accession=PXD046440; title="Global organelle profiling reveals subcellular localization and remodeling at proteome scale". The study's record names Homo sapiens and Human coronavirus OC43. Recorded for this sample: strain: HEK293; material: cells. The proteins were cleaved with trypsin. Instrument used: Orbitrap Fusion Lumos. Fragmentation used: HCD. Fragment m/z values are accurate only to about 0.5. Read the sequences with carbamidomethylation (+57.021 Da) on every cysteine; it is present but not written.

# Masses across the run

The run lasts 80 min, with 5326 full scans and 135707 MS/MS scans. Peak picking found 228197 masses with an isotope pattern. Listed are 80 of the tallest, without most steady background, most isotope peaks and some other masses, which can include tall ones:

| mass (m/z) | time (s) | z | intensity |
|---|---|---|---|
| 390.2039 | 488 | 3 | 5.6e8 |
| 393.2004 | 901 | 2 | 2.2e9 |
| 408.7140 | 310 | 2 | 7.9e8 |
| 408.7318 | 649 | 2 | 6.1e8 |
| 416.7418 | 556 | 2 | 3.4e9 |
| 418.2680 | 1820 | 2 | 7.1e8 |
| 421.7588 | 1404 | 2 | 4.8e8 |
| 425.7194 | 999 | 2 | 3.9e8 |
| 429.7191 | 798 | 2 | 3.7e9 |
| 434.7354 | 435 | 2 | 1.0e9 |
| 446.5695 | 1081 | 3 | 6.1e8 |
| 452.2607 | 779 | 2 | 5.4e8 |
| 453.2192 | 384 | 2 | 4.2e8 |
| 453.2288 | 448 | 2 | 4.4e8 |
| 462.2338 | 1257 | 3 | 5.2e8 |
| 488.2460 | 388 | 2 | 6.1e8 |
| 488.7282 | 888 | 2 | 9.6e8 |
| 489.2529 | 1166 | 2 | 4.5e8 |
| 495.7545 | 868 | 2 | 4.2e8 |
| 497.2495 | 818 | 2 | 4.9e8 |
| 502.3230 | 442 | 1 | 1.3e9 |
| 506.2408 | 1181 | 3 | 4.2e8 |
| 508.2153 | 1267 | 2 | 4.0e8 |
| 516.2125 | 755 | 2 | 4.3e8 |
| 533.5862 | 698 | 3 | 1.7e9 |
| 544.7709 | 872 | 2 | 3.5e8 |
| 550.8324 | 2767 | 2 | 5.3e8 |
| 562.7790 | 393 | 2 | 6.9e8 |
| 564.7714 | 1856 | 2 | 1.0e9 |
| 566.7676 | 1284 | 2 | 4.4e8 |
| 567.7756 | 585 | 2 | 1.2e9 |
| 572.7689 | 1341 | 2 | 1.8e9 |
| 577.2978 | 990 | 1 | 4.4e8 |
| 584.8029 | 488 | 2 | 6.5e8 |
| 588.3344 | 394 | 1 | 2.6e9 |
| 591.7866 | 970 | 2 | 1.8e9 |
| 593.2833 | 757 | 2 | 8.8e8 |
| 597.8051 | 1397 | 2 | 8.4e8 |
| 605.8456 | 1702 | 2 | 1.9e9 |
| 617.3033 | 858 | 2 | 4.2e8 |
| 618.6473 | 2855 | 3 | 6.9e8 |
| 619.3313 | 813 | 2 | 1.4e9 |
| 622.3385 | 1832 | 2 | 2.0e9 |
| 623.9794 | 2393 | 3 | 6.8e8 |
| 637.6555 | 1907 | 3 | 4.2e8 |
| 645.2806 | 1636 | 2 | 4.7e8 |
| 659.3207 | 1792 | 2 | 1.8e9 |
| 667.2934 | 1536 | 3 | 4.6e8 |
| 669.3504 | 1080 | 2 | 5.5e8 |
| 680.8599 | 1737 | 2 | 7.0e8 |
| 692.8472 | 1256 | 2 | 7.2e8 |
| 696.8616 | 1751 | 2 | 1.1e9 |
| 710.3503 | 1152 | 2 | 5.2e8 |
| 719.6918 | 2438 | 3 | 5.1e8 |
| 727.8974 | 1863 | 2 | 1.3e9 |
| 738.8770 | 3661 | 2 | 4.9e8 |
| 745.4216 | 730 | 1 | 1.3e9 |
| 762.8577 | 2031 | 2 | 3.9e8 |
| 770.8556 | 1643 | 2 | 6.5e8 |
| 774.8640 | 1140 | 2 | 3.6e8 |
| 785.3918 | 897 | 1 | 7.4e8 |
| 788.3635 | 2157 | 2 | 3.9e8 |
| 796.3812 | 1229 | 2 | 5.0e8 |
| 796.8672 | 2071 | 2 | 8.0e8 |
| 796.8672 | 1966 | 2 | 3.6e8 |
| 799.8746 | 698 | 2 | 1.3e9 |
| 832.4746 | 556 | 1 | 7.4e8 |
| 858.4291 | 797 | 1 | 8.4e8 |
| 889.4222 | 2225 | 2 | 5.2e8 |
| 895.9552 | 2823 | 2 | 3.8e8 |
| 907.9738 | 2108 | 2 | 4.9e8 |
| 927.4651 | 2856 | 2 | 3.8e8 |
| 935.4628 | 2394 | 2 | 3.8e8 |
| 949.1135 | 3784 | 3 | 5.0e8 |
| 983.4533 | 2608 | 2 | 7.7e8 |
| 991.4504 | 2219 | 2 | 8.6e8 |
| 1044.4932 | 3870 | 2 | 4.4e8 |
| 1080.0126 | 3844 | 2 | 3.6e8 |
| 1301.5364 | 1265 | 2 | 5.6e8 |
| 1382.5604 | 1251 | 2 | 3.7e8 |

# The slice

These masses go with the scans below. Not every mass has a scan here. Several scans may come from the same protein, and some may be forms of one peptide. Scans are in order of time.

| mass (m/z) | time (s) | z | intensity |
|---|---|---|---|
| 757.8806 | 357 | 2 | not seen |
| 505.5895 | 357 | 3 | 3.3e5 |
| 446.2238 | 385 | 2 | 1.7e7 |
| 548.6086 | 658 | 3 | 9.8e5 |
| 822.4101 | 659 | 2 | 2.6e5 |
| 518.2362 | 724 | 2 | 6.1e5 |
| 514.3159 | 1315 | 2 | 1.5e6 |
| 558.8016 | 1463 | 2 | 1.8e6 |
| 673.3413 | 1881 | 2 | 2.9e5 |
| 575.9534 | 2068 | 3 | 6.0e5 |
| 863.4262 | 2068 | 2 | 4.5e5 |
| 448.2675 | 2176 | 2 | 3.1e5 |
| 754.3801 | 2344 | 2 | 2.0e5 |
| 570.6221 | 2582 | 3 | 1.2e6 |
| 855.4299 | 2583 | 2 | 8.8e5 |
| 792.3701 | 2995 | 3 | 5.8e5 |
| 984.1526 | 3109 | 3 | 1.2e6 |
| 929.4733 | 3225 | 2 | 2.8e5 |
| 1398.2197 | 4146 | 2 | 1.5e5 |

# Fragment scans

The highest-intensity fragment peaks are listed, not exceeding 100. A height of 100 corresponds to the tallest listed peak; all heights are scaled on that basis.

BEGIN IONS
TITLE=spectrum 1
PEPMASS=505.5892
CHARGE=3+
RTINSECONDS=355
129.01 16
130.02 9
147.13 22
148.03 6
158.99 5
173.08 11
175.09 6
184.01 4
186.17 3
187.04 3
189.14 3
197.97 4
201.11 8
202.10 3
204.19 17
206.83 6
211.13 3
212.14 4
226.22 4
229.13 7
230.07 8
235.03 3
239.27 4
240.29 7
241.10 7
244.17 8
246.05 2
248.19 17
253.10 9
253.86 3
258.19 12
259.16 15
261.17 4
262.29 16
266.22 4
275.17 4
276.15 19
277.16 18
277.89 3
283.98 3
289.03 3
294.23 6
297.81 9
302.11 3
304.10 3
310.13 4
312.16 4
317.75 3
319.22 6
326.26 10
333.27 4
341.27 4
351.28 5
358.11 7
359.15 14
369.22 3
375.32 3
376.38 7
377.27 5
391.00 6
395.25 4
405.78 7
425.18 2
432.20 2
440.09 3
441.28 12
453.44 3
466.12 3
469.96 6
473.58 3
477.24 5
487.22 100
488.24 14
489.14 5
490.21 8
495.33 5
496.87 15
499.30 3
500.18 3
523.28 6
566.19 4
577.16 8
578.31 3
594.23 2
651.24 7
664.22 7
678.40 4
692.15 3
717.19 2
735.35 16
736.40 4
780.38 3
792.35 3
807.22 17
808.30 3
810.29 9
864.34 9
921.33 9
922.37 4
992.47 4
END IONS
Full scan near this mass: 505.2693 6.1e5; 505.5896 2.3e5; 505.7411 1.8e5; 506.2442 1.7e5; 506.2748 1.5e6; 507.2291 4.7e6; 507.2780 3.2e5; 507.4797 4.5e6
Proposed peptides: {"RHTQAGEGTSLETK": "99%"}
Peak assignments:
147.13 → y1
248.19 → y2
490.21 → y4
678.40 → y6
735.35 → y7
864.34 → y8
921.33 → y9
992.47 → y10
496.87 → y10++
294.23 → b2
395.25 → b3
523.28 → b4
262.29 → b4++
594.23 → b5
297.81 → b5++
651.24 → b6
326.26 → b6++
780.38 → b7
276.15 → b2-H2O
129.01 → a1 or y1-H2O
359.15 → y3-H2O or y7-H2O++
577.16 → y5 or b5-NH3
736.40 → y7 13C
922.37 → y9 13C

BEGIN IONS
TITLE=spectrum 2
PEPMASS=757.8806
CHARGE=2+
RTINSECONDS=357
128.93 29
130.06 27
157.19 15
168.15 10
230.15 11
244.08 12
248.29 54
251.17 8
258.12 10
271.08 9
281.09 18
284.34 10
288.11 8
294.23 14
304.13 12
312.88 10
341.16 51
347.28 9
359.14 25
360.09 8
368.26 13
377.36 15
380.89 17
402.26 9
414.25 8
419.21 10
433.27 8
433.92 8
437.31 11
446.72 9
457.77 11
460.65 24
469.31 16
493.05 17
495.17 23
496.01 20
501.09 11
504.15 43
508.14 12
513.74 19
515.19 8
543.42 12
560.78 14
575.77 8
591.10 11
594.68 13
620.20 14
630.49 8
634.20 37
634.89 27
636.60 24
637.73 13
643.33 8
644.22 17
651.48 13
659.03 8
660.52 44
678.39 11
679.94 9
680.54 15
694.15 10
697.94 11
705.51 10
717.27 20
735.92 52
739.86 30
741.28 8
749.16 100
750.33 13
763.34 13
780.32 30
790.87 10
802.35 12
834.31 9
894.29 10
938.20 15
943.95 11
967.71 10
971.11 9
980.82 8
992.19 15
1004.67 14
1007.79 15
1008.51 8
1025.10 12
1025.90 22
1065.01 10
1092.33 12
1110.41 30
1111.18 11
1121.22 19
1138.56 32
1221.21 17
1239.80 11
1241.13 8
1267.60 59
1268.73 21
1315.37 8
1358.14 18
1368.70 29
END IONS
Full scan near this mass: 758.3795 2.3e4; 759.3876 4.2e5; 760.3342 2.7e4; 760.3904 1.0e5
The same neutral mass as scan 1, in a different charge state and at about the same time. The peaks in common include scan 1's b2, b6, b7, y2 and y6.
Proposed peptides: {"RHTQAGEGTSLETK": "99%"}
Peak assignments:
248.29 → y2
678.39 → y6
368.26 → y7++
679.94 → y13++
294.23 → b2
651.48 → b6
780.32 → b7
1138.56 → b11
1267.60 → b12
1368.70 → b13
230.15 → y2-H2O
763.34 → b7-NH3
1008.51 → b10-NH3
377.36 → y3 or b3-H2O
634.20 → b6-NH3 or b12++
749.16 → precursor-H2O++
1268.73 → b12 13C

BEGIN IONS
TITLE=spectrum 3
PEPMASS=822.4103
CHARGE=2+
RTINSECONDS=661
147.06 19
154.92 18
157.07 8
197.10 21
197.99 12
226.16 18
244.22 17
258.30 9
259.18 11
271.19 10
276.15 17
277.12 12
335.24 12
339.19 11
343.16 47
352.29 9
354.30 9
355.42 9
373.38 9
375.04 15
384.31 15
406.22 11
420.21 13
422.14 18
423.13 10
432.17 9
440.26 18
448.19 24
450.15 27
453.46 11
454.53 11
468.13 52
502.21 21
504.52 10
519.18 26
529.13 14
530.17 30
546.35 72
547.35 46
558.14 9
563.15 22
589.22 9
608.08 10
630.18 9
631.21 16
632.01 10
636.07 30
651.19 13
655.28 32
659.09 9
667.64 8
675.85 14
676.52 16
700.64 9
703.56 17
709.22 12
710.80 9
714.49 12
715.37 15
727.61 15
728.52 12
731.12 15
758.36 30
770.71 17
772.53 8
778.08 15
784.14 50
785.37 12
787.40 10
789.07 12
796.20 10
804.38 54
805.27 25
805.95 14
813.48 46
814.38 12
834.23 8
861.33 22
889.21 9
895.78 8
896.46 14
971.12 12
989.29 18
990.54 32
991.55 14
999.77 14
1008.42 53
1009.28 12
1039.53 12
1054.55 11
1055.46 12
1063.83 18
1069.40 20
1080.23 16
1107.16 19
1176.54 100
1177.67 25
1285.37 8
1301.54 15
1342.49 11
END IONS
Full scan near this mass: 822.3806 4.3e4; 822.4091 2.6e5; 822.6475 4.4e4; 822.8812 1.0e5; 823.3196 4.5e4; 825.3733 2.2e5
Proposed peptides: {"ENSHPAPQQPSQPVK": "99%"}
Peak assignments:
147.06 → y1
343.16 → y3
558.14 → y5
655.28 → y6
1008.42 → y9
1176.54 → y11
468.13 → b4
636.07 → b6
861.33 → b8
989.29 → b9
1301.54 → b12
450.15 → b4-H2O
1069.40 → b10-NH3
813.48 → precursor-H2O++
1009.28 → y9 13C
1177.67 → y11 13C

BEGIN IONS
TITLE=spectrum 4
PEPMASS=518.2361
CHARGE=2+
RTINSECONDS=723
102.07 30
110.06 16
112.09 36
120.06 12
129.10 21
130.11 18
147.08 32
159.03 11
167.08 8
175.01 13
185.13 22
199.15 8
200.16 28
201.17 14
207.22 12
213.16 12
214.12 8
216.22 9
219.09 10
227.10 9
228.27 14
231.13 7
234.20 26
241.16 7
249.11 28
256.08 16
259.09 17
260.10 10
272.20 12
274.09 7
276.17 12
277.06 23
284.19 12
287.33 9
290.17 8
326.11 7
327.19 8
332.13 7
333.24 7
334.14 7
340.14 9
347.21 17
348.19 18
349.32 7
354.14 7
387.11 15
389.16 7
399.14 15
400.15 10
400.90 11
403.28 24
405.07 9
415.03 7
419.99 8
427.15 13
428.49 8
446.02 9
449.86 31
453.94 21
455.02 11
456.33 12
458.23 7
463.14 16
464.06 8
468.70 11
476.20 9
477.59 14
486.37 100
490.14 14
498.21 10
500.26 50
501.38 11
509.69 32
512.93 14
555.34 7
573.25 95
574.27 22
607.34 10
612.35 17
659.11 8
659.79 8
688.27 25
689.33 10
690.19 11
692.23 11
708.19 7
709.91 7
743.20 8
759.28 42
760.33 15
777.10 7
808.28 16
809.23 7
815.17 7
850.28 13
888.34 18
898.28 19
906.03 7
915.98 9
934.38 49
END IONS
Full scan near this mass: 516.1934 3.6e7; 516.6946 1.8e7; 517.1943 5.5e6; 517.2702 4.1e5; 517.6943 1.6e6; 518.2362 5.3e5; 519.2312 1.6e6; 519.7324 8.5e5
Proposed peptides: {"M(ox)EADPELSK": "99%"}
Peak assignments:
147.08 → y1
234.20 → y2
347.21 → y3
476.20 → y4
573.25 → y5
287.33 → y5++
688.27 → y6
759.28 → y7
888.34 → y8
277.06 → b2
348.19 → b3
463.14 → b4
129.10 → y1-H2O
458.23 → y4-H2O
555.34 → y5-H2O
259.09 → b2-H2O
120.06 → a1
249.11 → a2
574.27 → y5 13C
689.33 → y6 13C
760.33 → y7 13C

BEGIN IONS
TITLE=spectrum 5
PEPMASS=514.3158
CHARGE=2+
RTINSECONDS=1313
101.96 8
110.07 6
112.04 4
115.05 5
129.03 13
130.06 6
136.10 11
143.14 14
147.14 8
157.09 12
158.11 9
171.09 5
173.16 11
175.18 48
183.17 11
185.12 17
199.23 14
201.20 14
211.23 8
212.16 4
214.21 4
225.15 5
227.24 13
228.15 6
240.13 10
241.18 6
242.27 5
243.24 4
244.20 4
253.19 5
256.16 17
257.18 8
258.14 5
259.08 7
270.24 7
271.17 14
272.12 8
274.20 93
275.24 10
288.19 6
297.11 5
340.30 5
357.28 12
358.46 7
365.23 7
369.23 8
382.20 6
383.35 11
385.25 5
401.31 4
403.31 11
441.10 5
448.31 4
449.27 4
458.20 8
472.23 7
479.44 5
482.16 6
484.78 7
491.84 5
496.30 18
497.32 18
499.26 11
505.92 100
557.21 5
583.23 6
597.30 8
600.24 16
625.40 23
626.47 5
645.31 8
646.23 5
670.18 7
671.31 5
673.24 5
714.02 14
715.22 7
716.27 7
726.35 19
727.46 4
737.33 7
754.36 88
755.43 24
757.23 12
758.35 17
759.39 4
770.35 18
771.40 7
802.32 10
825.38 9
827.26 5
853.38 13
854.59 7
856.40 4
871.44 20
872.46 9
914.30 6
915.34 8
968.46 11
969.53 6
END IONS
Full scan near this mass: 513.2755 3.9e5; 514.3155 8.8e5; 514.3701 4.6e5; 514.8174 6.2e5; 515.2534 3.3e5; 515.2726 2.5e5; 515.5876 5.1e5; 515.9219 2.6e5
Proposed peptides: {"RIILEEVR": "99%"}
Peak assignments:
175.18 → y1
274.20 → y2
403.31 → y3
645.31 → y5
758.35 → y6
871.44 → y7
270.24 → b2
383.35 → b3
496.30 → b4
625.40 → b5
754.36 → b6
853.38 → b7
157.09 → y1-H2O
256.16 → y2-H2O
385.25 → y3-H2O
253.19 → b2-NH3
365.23 → b3-H2O
737.33 → b6-NH3
129.03 → a1
597.30 → a5
726.35 → a6
626.47 → b5 13C
755.43 → b6 13C
759.39 → y6 13C
872.46 → y7 13C

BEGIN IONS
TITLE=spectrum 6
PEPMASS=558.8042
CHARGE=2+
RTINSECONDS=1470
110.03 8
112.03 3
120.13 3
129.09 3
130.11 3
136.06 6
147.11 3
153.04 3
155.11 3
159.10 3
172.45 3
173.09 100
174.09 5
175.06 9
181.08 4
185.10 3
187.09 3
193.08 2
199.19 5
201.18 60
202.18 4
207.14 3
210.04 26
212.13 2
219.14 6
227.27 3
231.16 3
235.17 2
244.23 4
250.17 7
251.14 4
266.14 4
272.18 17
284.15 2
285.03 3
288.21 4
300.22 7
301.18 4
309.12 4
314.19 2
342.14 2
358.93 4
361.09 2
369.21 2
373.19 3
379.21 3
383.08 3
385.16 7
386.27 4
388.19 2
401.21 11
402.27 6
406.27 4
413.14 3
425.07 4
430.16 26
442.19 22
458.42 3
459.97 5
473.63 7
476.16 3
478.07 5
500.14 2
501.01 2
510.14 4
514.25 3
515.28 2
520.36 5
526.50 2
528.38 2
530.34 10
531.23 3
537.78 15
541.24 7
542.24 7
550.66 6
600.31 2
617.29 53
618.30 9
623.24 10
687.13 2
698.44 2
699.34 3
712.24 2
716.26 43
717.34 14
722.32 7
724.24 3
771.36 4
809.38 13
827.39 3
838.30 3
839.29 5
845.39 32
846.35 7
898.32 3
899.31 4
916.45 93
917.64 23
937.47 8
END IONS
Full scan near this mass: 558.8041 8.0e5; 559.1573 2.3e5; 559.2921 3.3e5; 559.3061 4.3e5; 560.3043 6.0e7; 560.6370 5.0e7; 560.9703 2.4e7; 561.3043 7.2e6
Proposed peptides: {"SIAEVSQNLR": "99%"}
Peak assignments:
175.06 → y1
288.21 → y2
530.34 → y4
617.29 → y5
716.26 → y6
845.39 → y7
916.45 → y8
201.18 → b2
272.18 → b3
401.21 → b4
500.14 → b5
385.16 → y3-NH3
600.31 → y5-NH3
699.34 → y6-NH3
827.39 → y7-H2O
383.08 → b4-H2O
173.09 → a2
244.23 → a3
373.19 → a4
531.23 → y4 13C
618.30 → y5 13C
717.34 → y6 13C
846.35 → y7 13C
917.64 → y8 13C

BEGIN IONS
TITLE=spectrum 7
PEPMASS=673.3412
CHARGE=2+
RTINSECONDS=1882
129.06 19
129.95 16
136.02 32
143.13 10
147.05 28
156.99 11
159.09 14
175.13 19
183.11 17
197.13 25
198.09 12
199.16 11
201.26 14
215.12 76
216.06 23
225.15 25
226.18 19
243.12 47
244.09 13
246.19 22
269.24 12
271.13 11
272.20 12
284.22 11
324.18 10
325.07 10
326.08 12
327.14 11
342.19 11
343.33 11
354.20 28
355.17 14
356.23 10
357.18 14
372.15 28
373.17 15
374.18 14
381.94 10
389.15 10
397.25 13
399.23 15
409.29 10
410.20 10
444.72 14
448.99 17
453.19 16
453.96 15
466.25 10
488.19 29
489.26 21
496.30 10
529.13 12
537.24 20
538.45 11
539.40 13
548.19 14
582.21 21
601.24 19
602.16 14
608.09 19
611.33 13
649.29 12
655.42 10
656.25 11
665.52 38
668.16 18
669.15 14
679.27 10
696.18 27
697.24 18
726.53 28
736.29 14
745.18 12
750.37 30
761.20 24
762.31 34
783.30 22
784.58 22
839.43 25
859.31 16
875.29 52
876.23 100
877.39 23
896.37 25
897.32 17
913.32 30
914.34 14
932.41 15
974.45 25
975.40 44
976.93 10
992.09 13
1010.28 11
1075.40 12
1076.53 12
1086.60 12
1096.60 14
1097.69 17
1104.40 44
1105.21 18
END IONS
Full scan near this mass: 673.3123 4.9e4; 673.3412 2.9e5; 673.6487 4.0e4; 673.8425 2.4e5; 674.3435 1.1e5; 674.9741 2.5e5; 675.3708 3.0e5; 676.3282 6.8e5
Proposed peptides: {"ELEVNCLNQVK": "99%"}
Peak assignments:
147.05 → y1
246.19 → y2
374.18 → y3
488.19 → y4
601.24 → y5
875.29 → y7
974.45 → y8
243.12 → b2
372.15 → b3
745.18 → b6
129.06 → y1-H2O
357.18 → y3-NH3
225.15 → b2-H2O
354.20 → b3-H2O
453.19 → b4-H2O
215.12 → a2

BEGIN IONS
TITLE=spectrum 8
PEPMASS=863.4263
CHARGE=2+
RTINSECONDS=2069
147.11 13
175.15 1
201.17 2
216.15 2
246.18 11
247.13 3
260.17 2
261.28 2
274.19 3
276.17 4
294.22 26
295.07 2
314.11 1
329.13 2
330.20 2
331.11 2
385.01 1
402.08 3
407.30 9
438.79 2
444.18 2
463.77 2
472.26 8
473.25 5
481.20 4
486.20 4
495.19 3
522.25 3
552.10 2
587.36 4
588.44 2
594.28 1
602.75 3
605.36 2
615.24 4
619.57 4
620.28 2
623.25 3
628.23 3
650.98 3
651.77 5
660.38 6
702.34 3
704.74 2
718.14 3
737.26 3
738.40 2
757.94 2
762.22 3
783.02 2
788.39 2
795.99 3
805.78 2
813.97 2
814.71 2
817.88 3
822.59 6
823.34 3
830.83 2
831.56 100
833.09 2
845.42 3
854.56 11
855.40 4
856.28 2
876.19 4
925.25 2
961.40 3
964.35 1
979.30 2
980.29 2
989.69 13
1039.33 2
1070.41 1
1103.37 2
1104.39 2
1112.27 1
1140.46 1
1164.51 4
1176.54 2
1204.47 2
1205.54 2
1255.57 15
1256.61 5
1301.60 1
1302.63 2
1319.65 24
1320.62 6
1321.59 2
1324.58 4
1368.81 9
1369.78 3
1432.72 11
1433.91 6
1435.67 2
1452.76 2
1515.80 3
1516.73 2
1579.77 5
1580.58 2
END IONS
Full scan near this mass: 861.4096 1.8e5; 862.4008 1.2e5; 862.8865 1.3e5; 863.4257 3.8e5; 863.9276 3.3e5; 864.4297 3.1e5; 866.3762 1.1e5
Proposed peptides: {"RSLEEM(ox)NINTDIFK": "99%"}
Peak assignments:
147.11 → y1
294.22 → y2
407.30 → y3
522.25 → y4
623.25 → y5
486.20 → b4
615.24 → b5
989.69 → b8
1204.47 → b10
1319.65 → b11
1432.72 → b12
1579.77 → b13
276.17 → y2-H2O
1302.63 → b11-NH3
587.36 → a5
854.56 → precursor-H2O++
1205.54 → b10 13C
1320.62 → b11 13C
1433.91 → b12 13C
1580.58 → b13 13C

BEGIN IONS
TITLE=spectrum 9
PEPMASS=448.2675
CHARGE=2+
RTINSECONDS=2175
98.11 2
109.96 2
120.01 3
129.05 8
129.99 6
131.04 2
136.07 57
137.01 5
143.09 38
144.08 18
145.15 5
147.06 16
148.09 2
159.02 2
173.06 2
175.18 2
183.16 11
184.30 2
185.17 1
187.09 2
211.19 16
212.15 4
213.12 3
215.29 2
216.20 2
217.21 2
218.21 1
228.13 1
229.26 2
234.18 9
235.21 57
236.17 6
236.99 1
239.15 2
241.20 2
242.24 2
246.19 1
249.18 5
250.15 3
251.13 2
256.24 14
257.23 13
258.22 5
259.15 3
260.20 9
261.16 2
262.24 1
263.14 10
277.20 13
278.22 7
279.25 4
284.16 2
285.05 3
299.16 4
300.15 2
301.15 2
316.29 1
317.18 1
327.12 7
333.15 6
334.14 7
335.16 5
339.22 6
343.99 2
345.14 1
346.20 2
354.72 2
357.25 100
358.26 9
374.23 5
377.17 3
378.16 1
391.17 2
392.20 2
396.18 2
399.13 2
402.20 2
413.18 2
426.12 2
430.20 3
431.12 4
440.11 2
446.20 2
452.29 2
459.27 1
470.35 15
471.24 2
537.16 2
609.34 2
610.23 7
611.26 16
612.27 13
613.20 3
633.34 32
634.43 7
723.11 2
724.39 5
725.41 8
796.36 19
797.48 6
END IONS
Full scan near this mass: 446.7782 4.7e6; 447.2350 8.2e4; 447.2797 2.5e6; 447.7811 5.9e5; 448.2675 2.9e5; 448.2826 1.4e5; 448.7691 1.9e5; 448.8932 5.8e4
Proposed peptides: {"VYYLPLK": "99%"}
Peak assignments:
147.06 → y1
260.20 → y2
357.25 → y3
470.35 → y4
633.34 → y5
796.36 → y6
263.14 → b2
129.05 → y1-H2O
339.22 → y3-H2O
235.21 → a2
136.07 → Imm-Y
358.26 → y3 13C
471.24 → y4 13C
634.43 → y5 13C
797.48 → y6 13C

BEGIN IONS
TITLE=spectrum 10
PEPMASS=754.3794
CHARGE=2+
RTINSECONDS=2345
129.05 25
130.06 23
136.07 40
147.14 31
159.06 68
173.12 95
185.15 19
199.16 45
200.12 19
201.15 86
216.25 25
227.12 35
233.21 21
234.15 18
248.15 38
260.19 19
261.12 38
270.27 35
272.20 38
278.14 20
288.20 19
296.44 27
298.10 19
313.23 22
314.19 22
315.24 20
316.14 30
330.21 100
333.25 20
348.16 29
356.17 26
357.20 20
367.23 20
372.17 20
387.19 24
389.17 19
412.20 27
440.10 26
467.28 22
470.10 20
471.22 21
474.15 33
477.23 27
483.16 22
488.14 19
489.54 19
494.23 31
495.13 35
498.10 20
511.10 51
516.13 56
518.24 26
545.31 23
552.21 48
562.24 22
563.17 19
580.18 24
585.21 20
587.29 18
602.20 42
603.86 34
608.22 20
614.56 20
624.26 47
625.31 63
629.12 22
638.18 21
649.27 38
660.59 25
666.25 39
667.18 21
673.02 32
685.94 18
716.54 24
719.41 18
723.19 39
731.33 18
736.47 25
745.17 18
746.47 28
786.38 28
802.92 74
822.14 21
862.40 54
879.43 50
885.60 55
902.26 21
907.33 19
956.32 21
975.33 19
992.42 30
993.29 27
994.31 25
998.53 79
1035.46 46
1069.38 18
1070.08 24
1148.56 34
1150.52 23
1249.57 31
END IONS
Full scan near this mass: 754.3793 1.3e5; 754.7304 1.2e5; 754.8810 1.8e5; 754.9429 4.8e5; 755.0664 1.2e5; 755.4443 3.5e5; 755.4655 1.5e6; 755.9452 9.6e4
Proposed peptides: unknown

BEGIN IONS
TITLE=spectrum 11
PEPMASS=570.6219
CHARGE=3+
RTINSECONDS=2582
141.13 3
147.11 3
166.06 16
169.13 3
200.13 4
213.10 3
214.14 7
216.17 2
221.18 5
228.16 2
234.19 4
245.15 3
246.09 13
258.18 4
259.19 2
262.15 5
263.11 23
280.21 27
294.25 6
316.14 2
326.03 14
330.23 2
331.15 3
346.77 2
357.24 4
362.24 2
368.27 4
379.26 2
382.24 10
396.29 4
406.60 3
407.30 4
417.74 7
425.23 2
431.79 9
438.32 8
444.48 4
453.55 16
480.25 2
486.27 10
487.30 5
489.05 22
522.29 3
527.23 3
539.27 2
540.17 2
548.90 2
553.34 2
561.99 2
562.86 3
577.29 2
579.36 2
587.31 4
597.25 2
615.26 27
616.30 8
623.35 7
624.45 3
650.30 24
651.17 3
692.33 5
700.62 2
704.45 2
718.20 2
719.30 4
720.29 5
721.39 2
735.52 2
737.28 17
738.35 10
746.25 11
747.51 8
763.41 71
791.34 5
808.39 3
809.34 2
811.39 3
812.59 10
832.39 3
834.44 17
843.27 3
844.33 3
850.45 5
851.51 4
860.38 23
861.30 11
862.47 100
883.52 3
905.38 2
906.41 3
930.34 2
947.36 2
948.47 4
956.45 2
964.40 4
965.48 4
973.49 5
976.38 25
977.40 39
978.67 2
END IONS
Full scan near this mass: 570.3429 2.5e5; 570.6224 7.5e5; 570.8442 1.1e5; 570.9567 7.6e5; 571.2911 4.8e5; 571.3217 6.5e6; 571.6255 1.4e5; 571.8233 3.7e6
Relative to scan 8, this peptide measures about 15.99 Da lighter. Recurring here: scan 8's b4, b5, y1, y3, y4 and y5. Moved by the same mass: that scan's b8 to 973.49.
Proposed peptides: {"RSLEEMNINTDIFK": "99%"}
Peak assignments:
147.11 → y1
407.30 → y3
522.29 → y4
623.35 → y5
737.28 → y6
850.45 → y7
964.40 → y8
357.24 → b3
486.27 → b4
615.26 → b5
746.25 → b6
860.38 → b7
973.49 → b8
719.30 → y6-H2O
720.29 → y6-NH3
597.25 → b5-H2O
216.17 → a2
616.30 → b5 13C
624.45 → y5 13C
721.39 → y6-NH3 13C
738.35 → y6 13C
861.30 → b7 13C

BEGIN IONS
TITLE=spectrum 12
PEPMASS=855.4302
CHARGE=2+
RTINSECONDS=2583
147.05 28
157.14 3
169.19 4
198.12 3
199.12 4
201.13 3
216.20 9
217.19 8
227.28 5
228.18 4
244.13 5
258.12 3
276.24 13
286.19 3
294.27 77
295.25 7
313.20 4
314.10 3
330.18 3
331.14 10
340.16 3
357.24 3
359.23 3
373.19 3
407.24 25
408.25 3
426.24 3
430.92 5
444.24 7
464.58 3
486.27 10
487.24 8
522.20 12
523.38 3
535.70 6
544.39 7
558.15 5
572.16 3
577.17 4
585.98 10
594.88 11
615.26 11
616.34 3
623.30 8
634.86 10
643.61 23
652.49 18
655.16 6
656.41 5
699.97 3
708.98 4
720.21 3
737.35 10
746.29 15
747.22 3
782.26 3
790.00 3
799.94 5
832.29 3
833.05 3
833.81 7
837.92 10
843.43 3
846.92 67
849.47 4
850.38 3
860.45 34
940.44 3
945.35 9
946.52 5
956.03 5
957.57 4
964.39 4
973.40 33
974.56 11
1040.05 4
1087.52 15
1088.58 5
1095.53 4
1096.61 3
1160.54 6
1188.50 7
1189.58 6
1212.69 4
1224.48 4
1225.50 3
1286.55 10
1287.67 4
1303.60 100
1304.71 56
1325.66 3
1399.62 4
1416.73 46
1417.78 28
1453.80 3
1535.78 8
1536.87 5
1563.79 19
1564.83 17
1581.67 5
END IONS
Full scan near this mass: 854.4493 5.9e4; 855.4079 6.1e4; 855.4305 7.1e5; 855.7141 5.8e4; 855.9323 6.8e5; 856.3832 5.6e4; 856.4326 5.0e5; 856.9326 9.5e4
The same neutral mass as scan 11, in a different charge state and at about the same time. Shared peaks include scan 11's b6, b7, b8, y1, y3, y4, y5 and y6.
Proposed peptides: {"RSLEEMNINTDIFK": "99%"}
Peak assignments:
147.05 → y1
294.27 → y2
407.24 → y3
522.20 → y4
623.30 → y5
737.35 → y6
1095.53 → y9
244.13 → b2
357.24 → b3
486.27 → b4
615.26 → b5
746.29 → b6
860.45 → b7
973.40 → b8
1087.52 → b9
1188.50 → b10
594.88 → b10++
1303.60 → b11
652.49 → b11++
1416.73 → b12
1563.79 → b13
276.24 → y2-H2O
340.16 → b3-NH3
843.43 → b7-NH3
1286.55 → b11-NH3
1399.62 → b12-NH3
216.20 → a2
1160.54 → a10
408.25 → y3 13C
523.38 → y4 13C
616.34 → b5 13C
747.22 → b6 13C
974.56 → b8 13C
1088.58 → b9 13C
1096.61 → y9 13C
1189.58 → b10 13C
1287.67 → b11-NH3 13C
1304.71 → b11 13C
1417.78 → b12 13C
1564.83 → b13 13C

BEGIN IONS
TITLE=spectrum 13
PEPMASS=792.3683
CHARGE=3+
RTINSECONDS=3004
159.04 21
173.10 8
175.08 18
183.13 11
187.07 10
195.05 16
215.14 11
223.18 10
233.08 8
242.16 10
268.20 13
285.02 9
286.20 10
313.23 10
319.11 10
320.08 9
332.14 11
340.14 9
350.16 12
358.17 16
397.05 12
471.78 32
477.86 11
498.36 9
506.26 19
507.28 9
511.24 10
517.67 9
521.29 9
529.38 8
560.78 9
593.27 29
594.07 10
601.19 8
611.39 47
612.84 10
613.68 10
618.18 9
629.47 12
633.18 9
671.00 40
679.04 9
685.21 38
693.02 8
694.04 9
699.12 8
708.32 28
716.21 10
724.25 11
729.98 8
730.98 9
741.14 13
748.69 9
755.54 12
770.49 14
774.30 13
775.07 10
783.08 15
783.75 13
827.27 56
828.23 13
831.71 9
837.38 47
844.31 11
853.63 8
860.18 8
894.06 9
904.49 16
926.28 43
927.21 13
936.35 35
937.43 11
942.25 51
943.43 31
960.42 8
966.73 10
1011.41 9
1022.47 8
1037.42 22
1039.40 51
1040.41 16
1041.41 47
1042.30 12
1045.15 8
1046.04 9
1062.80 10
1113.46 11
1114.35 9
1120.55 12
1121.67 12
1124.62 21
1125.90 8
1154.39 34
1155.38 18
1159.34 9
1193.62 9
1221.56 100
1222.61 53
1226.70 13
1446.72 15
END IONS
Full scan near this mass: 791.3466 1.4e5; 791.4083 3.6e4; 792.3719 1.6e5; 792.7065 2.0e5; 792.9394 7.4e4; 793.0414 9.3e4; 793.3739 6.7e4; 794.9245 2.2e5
Proposed peptides: {"DPRDEDVDVLPSTVEDSPFSR": "99%"}
Peak assignments:
175.08 → y1
506.26 → y4
593.27 → y5
708.32 → y6
837.38 → y7
936.35 → y8
1037.42 → y9
1124.62 → y10
1221.56 → y11
611.39 → y11++
827.27 → b7
942.25 → b8
471.78 → b8++
1041.41 → b9
521.29 → b9++
1154.39 → b10
195.05 → b2-H2O
926.28 → b17-H2O++
594.07 → y5 13C
828.23 → b7 13C
937.43 → y8 13C
943.43 → b8 13C
1042.30 → b9 13C
1155.38 → b10 13C
1222.61 → y11 13C

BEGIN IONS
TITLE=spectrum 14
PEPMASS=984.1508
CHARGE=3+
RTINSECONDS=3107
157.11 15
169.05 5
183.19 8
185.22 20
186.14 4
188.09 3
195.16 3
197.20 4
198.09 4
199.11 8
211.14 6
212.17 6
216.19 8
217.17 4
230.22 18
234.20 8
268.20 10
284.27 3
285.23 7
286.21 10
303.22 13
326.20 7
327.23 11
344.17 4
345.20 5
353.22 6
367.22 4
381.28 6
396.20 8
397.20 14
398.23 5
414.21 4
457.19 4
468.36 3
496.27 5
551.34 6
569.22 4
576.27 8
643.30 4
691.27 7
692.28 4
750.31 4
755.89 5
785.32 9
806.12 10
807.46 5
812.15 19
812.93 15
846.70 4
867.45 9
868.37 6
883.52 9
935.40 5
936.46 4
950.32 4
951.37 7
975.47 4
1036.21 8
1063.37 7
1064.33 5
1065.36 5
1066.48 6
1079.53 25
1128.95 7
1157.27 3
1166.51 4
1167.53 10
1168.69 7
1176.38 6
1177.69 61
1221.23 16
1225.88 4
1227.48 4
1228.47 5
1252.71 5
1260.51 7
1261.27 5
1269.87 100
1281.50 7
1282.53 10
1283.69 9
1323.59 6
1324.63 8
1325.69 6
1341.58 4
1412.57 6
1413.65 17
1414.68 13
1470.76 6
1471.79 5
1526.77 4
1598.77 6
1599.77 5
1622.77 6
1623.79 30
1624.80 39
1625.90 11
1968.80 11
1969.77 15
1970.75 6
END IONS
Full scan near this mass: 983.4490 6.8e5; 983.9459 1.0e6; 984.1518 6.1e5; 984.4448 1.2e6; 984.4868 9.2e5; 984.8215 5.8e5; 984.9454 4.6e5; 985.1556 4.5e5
Proposed peptides: {"ALTQPSPVSTPSSVQFFLQEDDSADRK": "99%"}
Peak assignments:
303.22 → y2
576.27 → y5
691.27 → y6
935.40 → y8
468.36 → y8++
1063.37 → y9
1323.59 → y11
1470.76 → y12
1598.77 → y13
1968.80 → y17
785.32 → y21+++
185.22 → b2
286.21 → b3
414.21 → b4
1079.53 → b11
1166.51 → b12
285.23 → y2-H2O
268.20 → b3-H2O
396.20 → b4-H2O
397.20 → b4-NH3
157.11 → a2
398.23 → b4-NH3 13C
692.28 → y6 13C
1064.33 → y9 13C
1471.79 → y12 13C
1599.77 → y13 13C
1969.77 → y17 13C

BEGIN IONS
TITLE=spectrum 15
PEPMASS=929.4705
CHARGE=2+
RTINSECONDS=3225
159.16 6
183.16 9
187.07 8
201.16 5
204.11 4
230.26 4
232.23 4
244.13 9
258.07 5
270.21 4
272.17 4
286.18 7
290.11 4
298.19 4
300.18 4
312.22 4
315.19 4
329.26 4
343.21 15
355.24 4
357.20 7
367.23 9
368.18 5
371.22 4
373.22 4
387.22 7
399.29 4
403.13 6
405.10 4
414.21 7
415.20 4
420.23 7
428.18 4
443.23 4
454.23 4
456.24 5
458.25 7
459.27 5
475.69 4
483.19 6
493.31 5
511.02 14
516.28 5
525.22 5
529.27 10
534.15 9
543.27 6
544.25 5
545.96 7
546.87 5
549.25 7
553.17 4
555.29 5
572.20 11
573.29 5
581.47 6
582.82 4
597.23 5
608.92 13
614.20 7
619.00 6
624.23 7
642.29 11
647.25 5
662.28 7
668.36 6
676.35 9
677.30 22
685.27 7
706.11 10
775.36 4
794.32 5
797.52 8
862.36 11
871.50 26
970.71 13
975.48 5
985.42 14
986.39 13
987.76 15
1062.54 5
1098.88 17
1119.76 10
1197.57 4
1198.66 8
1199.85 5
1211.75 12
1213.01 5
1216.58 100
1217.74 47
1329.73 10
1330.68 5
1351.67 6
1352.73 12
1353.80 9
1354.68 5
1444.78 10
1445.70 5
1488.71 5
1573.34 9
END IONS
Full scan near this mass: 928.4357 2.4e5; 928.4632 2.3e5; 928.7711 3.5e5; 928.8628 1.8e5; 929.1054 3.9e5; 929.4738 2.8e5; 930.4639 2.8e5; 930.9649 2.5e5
Proposed peptides: {"GEVGADLPGSLSLLESEGK": "99%"}
Peak assignments:
204.11 → y2
420.23 → y4
549.25 → y5
662.28 → y6
775.36 → y7
862.36 → y8
975.48 → y9
1062.54 → y10
1119.76 → y11
1216.58 → y12
608.92 → y12++
1329.73 → y13
1444.78 → y14
187.07 → b2
286.18 → b3
343.21 → b4
414.21 → b5
529.27 → b6
642.29 → b7
403.13 → y4-NH3
1198.66 → y12-H2O
624.23 → b7-H2O
159.16 → a2
258.07 → a3
1199.85 → y12-H2O 13C
1217.74 → y12 13C
1330.68 → y13 13C
1445.70 → y14 13C

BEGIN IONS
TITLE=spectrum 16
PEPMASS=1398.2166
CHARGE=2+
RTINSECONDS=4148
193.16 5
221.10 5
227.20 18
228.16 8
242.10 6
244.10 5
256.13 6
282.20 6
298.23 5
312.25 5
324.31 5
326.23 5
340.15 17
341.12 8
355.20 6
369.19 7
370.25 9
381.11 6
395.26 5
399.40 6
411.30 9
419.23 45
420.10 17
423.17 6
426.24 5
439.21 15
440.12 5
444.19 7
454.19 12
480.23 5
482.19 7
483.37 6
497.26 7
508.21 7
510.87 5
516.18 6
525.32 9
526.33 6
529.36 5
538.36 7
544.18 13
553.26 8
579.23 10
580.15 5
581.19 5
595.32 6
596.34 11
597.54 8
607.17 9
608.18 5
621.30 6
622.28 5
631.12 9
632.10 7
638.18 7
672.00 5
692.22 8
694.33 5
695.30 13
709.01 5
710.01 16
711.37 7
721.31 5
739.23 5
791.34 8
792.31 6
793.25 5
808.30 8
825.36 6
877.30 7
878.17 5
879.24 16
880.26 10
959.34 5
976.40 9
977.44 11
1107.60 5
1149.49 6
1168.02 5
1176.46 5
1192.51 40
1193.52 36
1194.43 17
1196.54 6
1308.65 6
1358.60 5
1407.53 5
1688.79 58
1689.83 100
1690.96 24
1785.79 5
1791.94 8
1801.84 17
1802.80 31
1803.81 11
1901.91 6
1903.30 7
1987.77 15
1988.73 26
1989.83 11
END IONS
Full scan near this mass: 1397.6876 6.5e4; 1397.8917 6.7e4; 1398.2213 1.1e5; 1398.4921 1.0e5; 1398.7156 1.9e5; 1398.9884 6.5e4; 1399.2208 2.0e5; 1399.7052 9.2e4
Proposed peptides: {"AALNPEIVSVIPNAVDPTDFTPDPFR": "90%"}
Peak assignments:
419.23 → y3
631.12 → y5
879.24 → y7
1192.51 → y10
1688.79 → y15
1987.77 → y18
256.13 → b3
370.25 → b4
596.34 → b6
808.30 → b8
1107.60 → b11
516.18 → y4-H2O
579.23 → b6-NH3
692.22 → b7-NH3
791.34 → b8-NH3
877.30 → b9-H2O
439.21 → a5
976.40 → b10-H2O or y8-H2O
977.44 → b10-NH3 or y8-NH3
1801.84 → y16 or b18
420.10 → y3 13C
580.15 → b6-NH3 13C
878.17 → b9-H2O 13C
880.26 → y7 13C
1193.52 → y10 13C

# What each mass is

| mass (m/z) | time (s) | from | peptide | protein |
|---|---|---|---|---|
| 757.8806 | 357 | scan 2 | RHTQAGEGTSLETK | TICRR |
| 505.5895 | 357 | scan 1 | RHTQAGEGTSLETK | TICRR |
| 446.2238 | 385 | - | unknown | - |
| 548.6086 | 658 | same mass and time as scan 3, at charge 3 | ENSHPAPQQPSQPVK | TICRR |
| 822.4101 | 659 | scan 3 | ENSHPAPQQPSQPVK | TICRR |
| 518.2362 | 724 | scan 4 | M(ox)EADPELSK | SNRNP200 |
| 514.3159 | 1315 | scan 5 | RIILEEVR | PIGA |
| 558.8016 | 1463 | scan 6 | SIAEVSQNLR | TICRR |
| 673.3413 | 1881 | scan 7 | ELEVNCLNQVK | TICRR |
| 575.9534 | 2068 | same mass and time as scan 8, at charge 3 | RSLEEM(ox)NINTDIFK | IKBIP |
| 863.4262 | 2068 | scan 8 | RSLEEM(ox)NINTDIFK | IKBIP |
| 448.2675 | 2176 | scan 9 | VYYLPLK | PIGA |
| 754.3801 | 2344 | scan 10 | unknown | - |
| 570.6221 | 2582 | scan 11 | RSLEEMNINTDIFK | IKBIP |
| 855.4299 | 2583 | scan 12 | RSLEEMNINTDIFK | IKBIP |
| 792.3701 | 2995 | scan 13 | DPRDEDVDVLPSTVEDSPFSR | TICRR |
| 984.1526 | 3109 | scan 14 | ALTQPSPVSTPSSVQFFLQEDDSADRK | SLC4A2 |
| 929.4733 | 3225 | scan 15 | GEVGADLPGSLSLLESEGK | TICRR |
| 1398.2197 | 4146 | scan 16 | AALNPEIVSVIPNAVDPTDFTPDPFR | PIGA |

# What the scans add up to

- Scans 1, 2, 3, 6, 7, 13 and 15: 6 peptides of Treslin (TICRR, Q7Z2Z1). These scans cover residues 682-692, 865-874, 889-903, 1178-1191, 1703-1721 and 1865-1885 of its 1910 residues.
- Scans 5, 9 and 16: 3 peptides of Phosphatidylinositol N-acetylglucosaminyltransferase subunit A (PIGA, P37287). These scans cover residues 89-95, 196-221 and 268-275 of its 484 residues.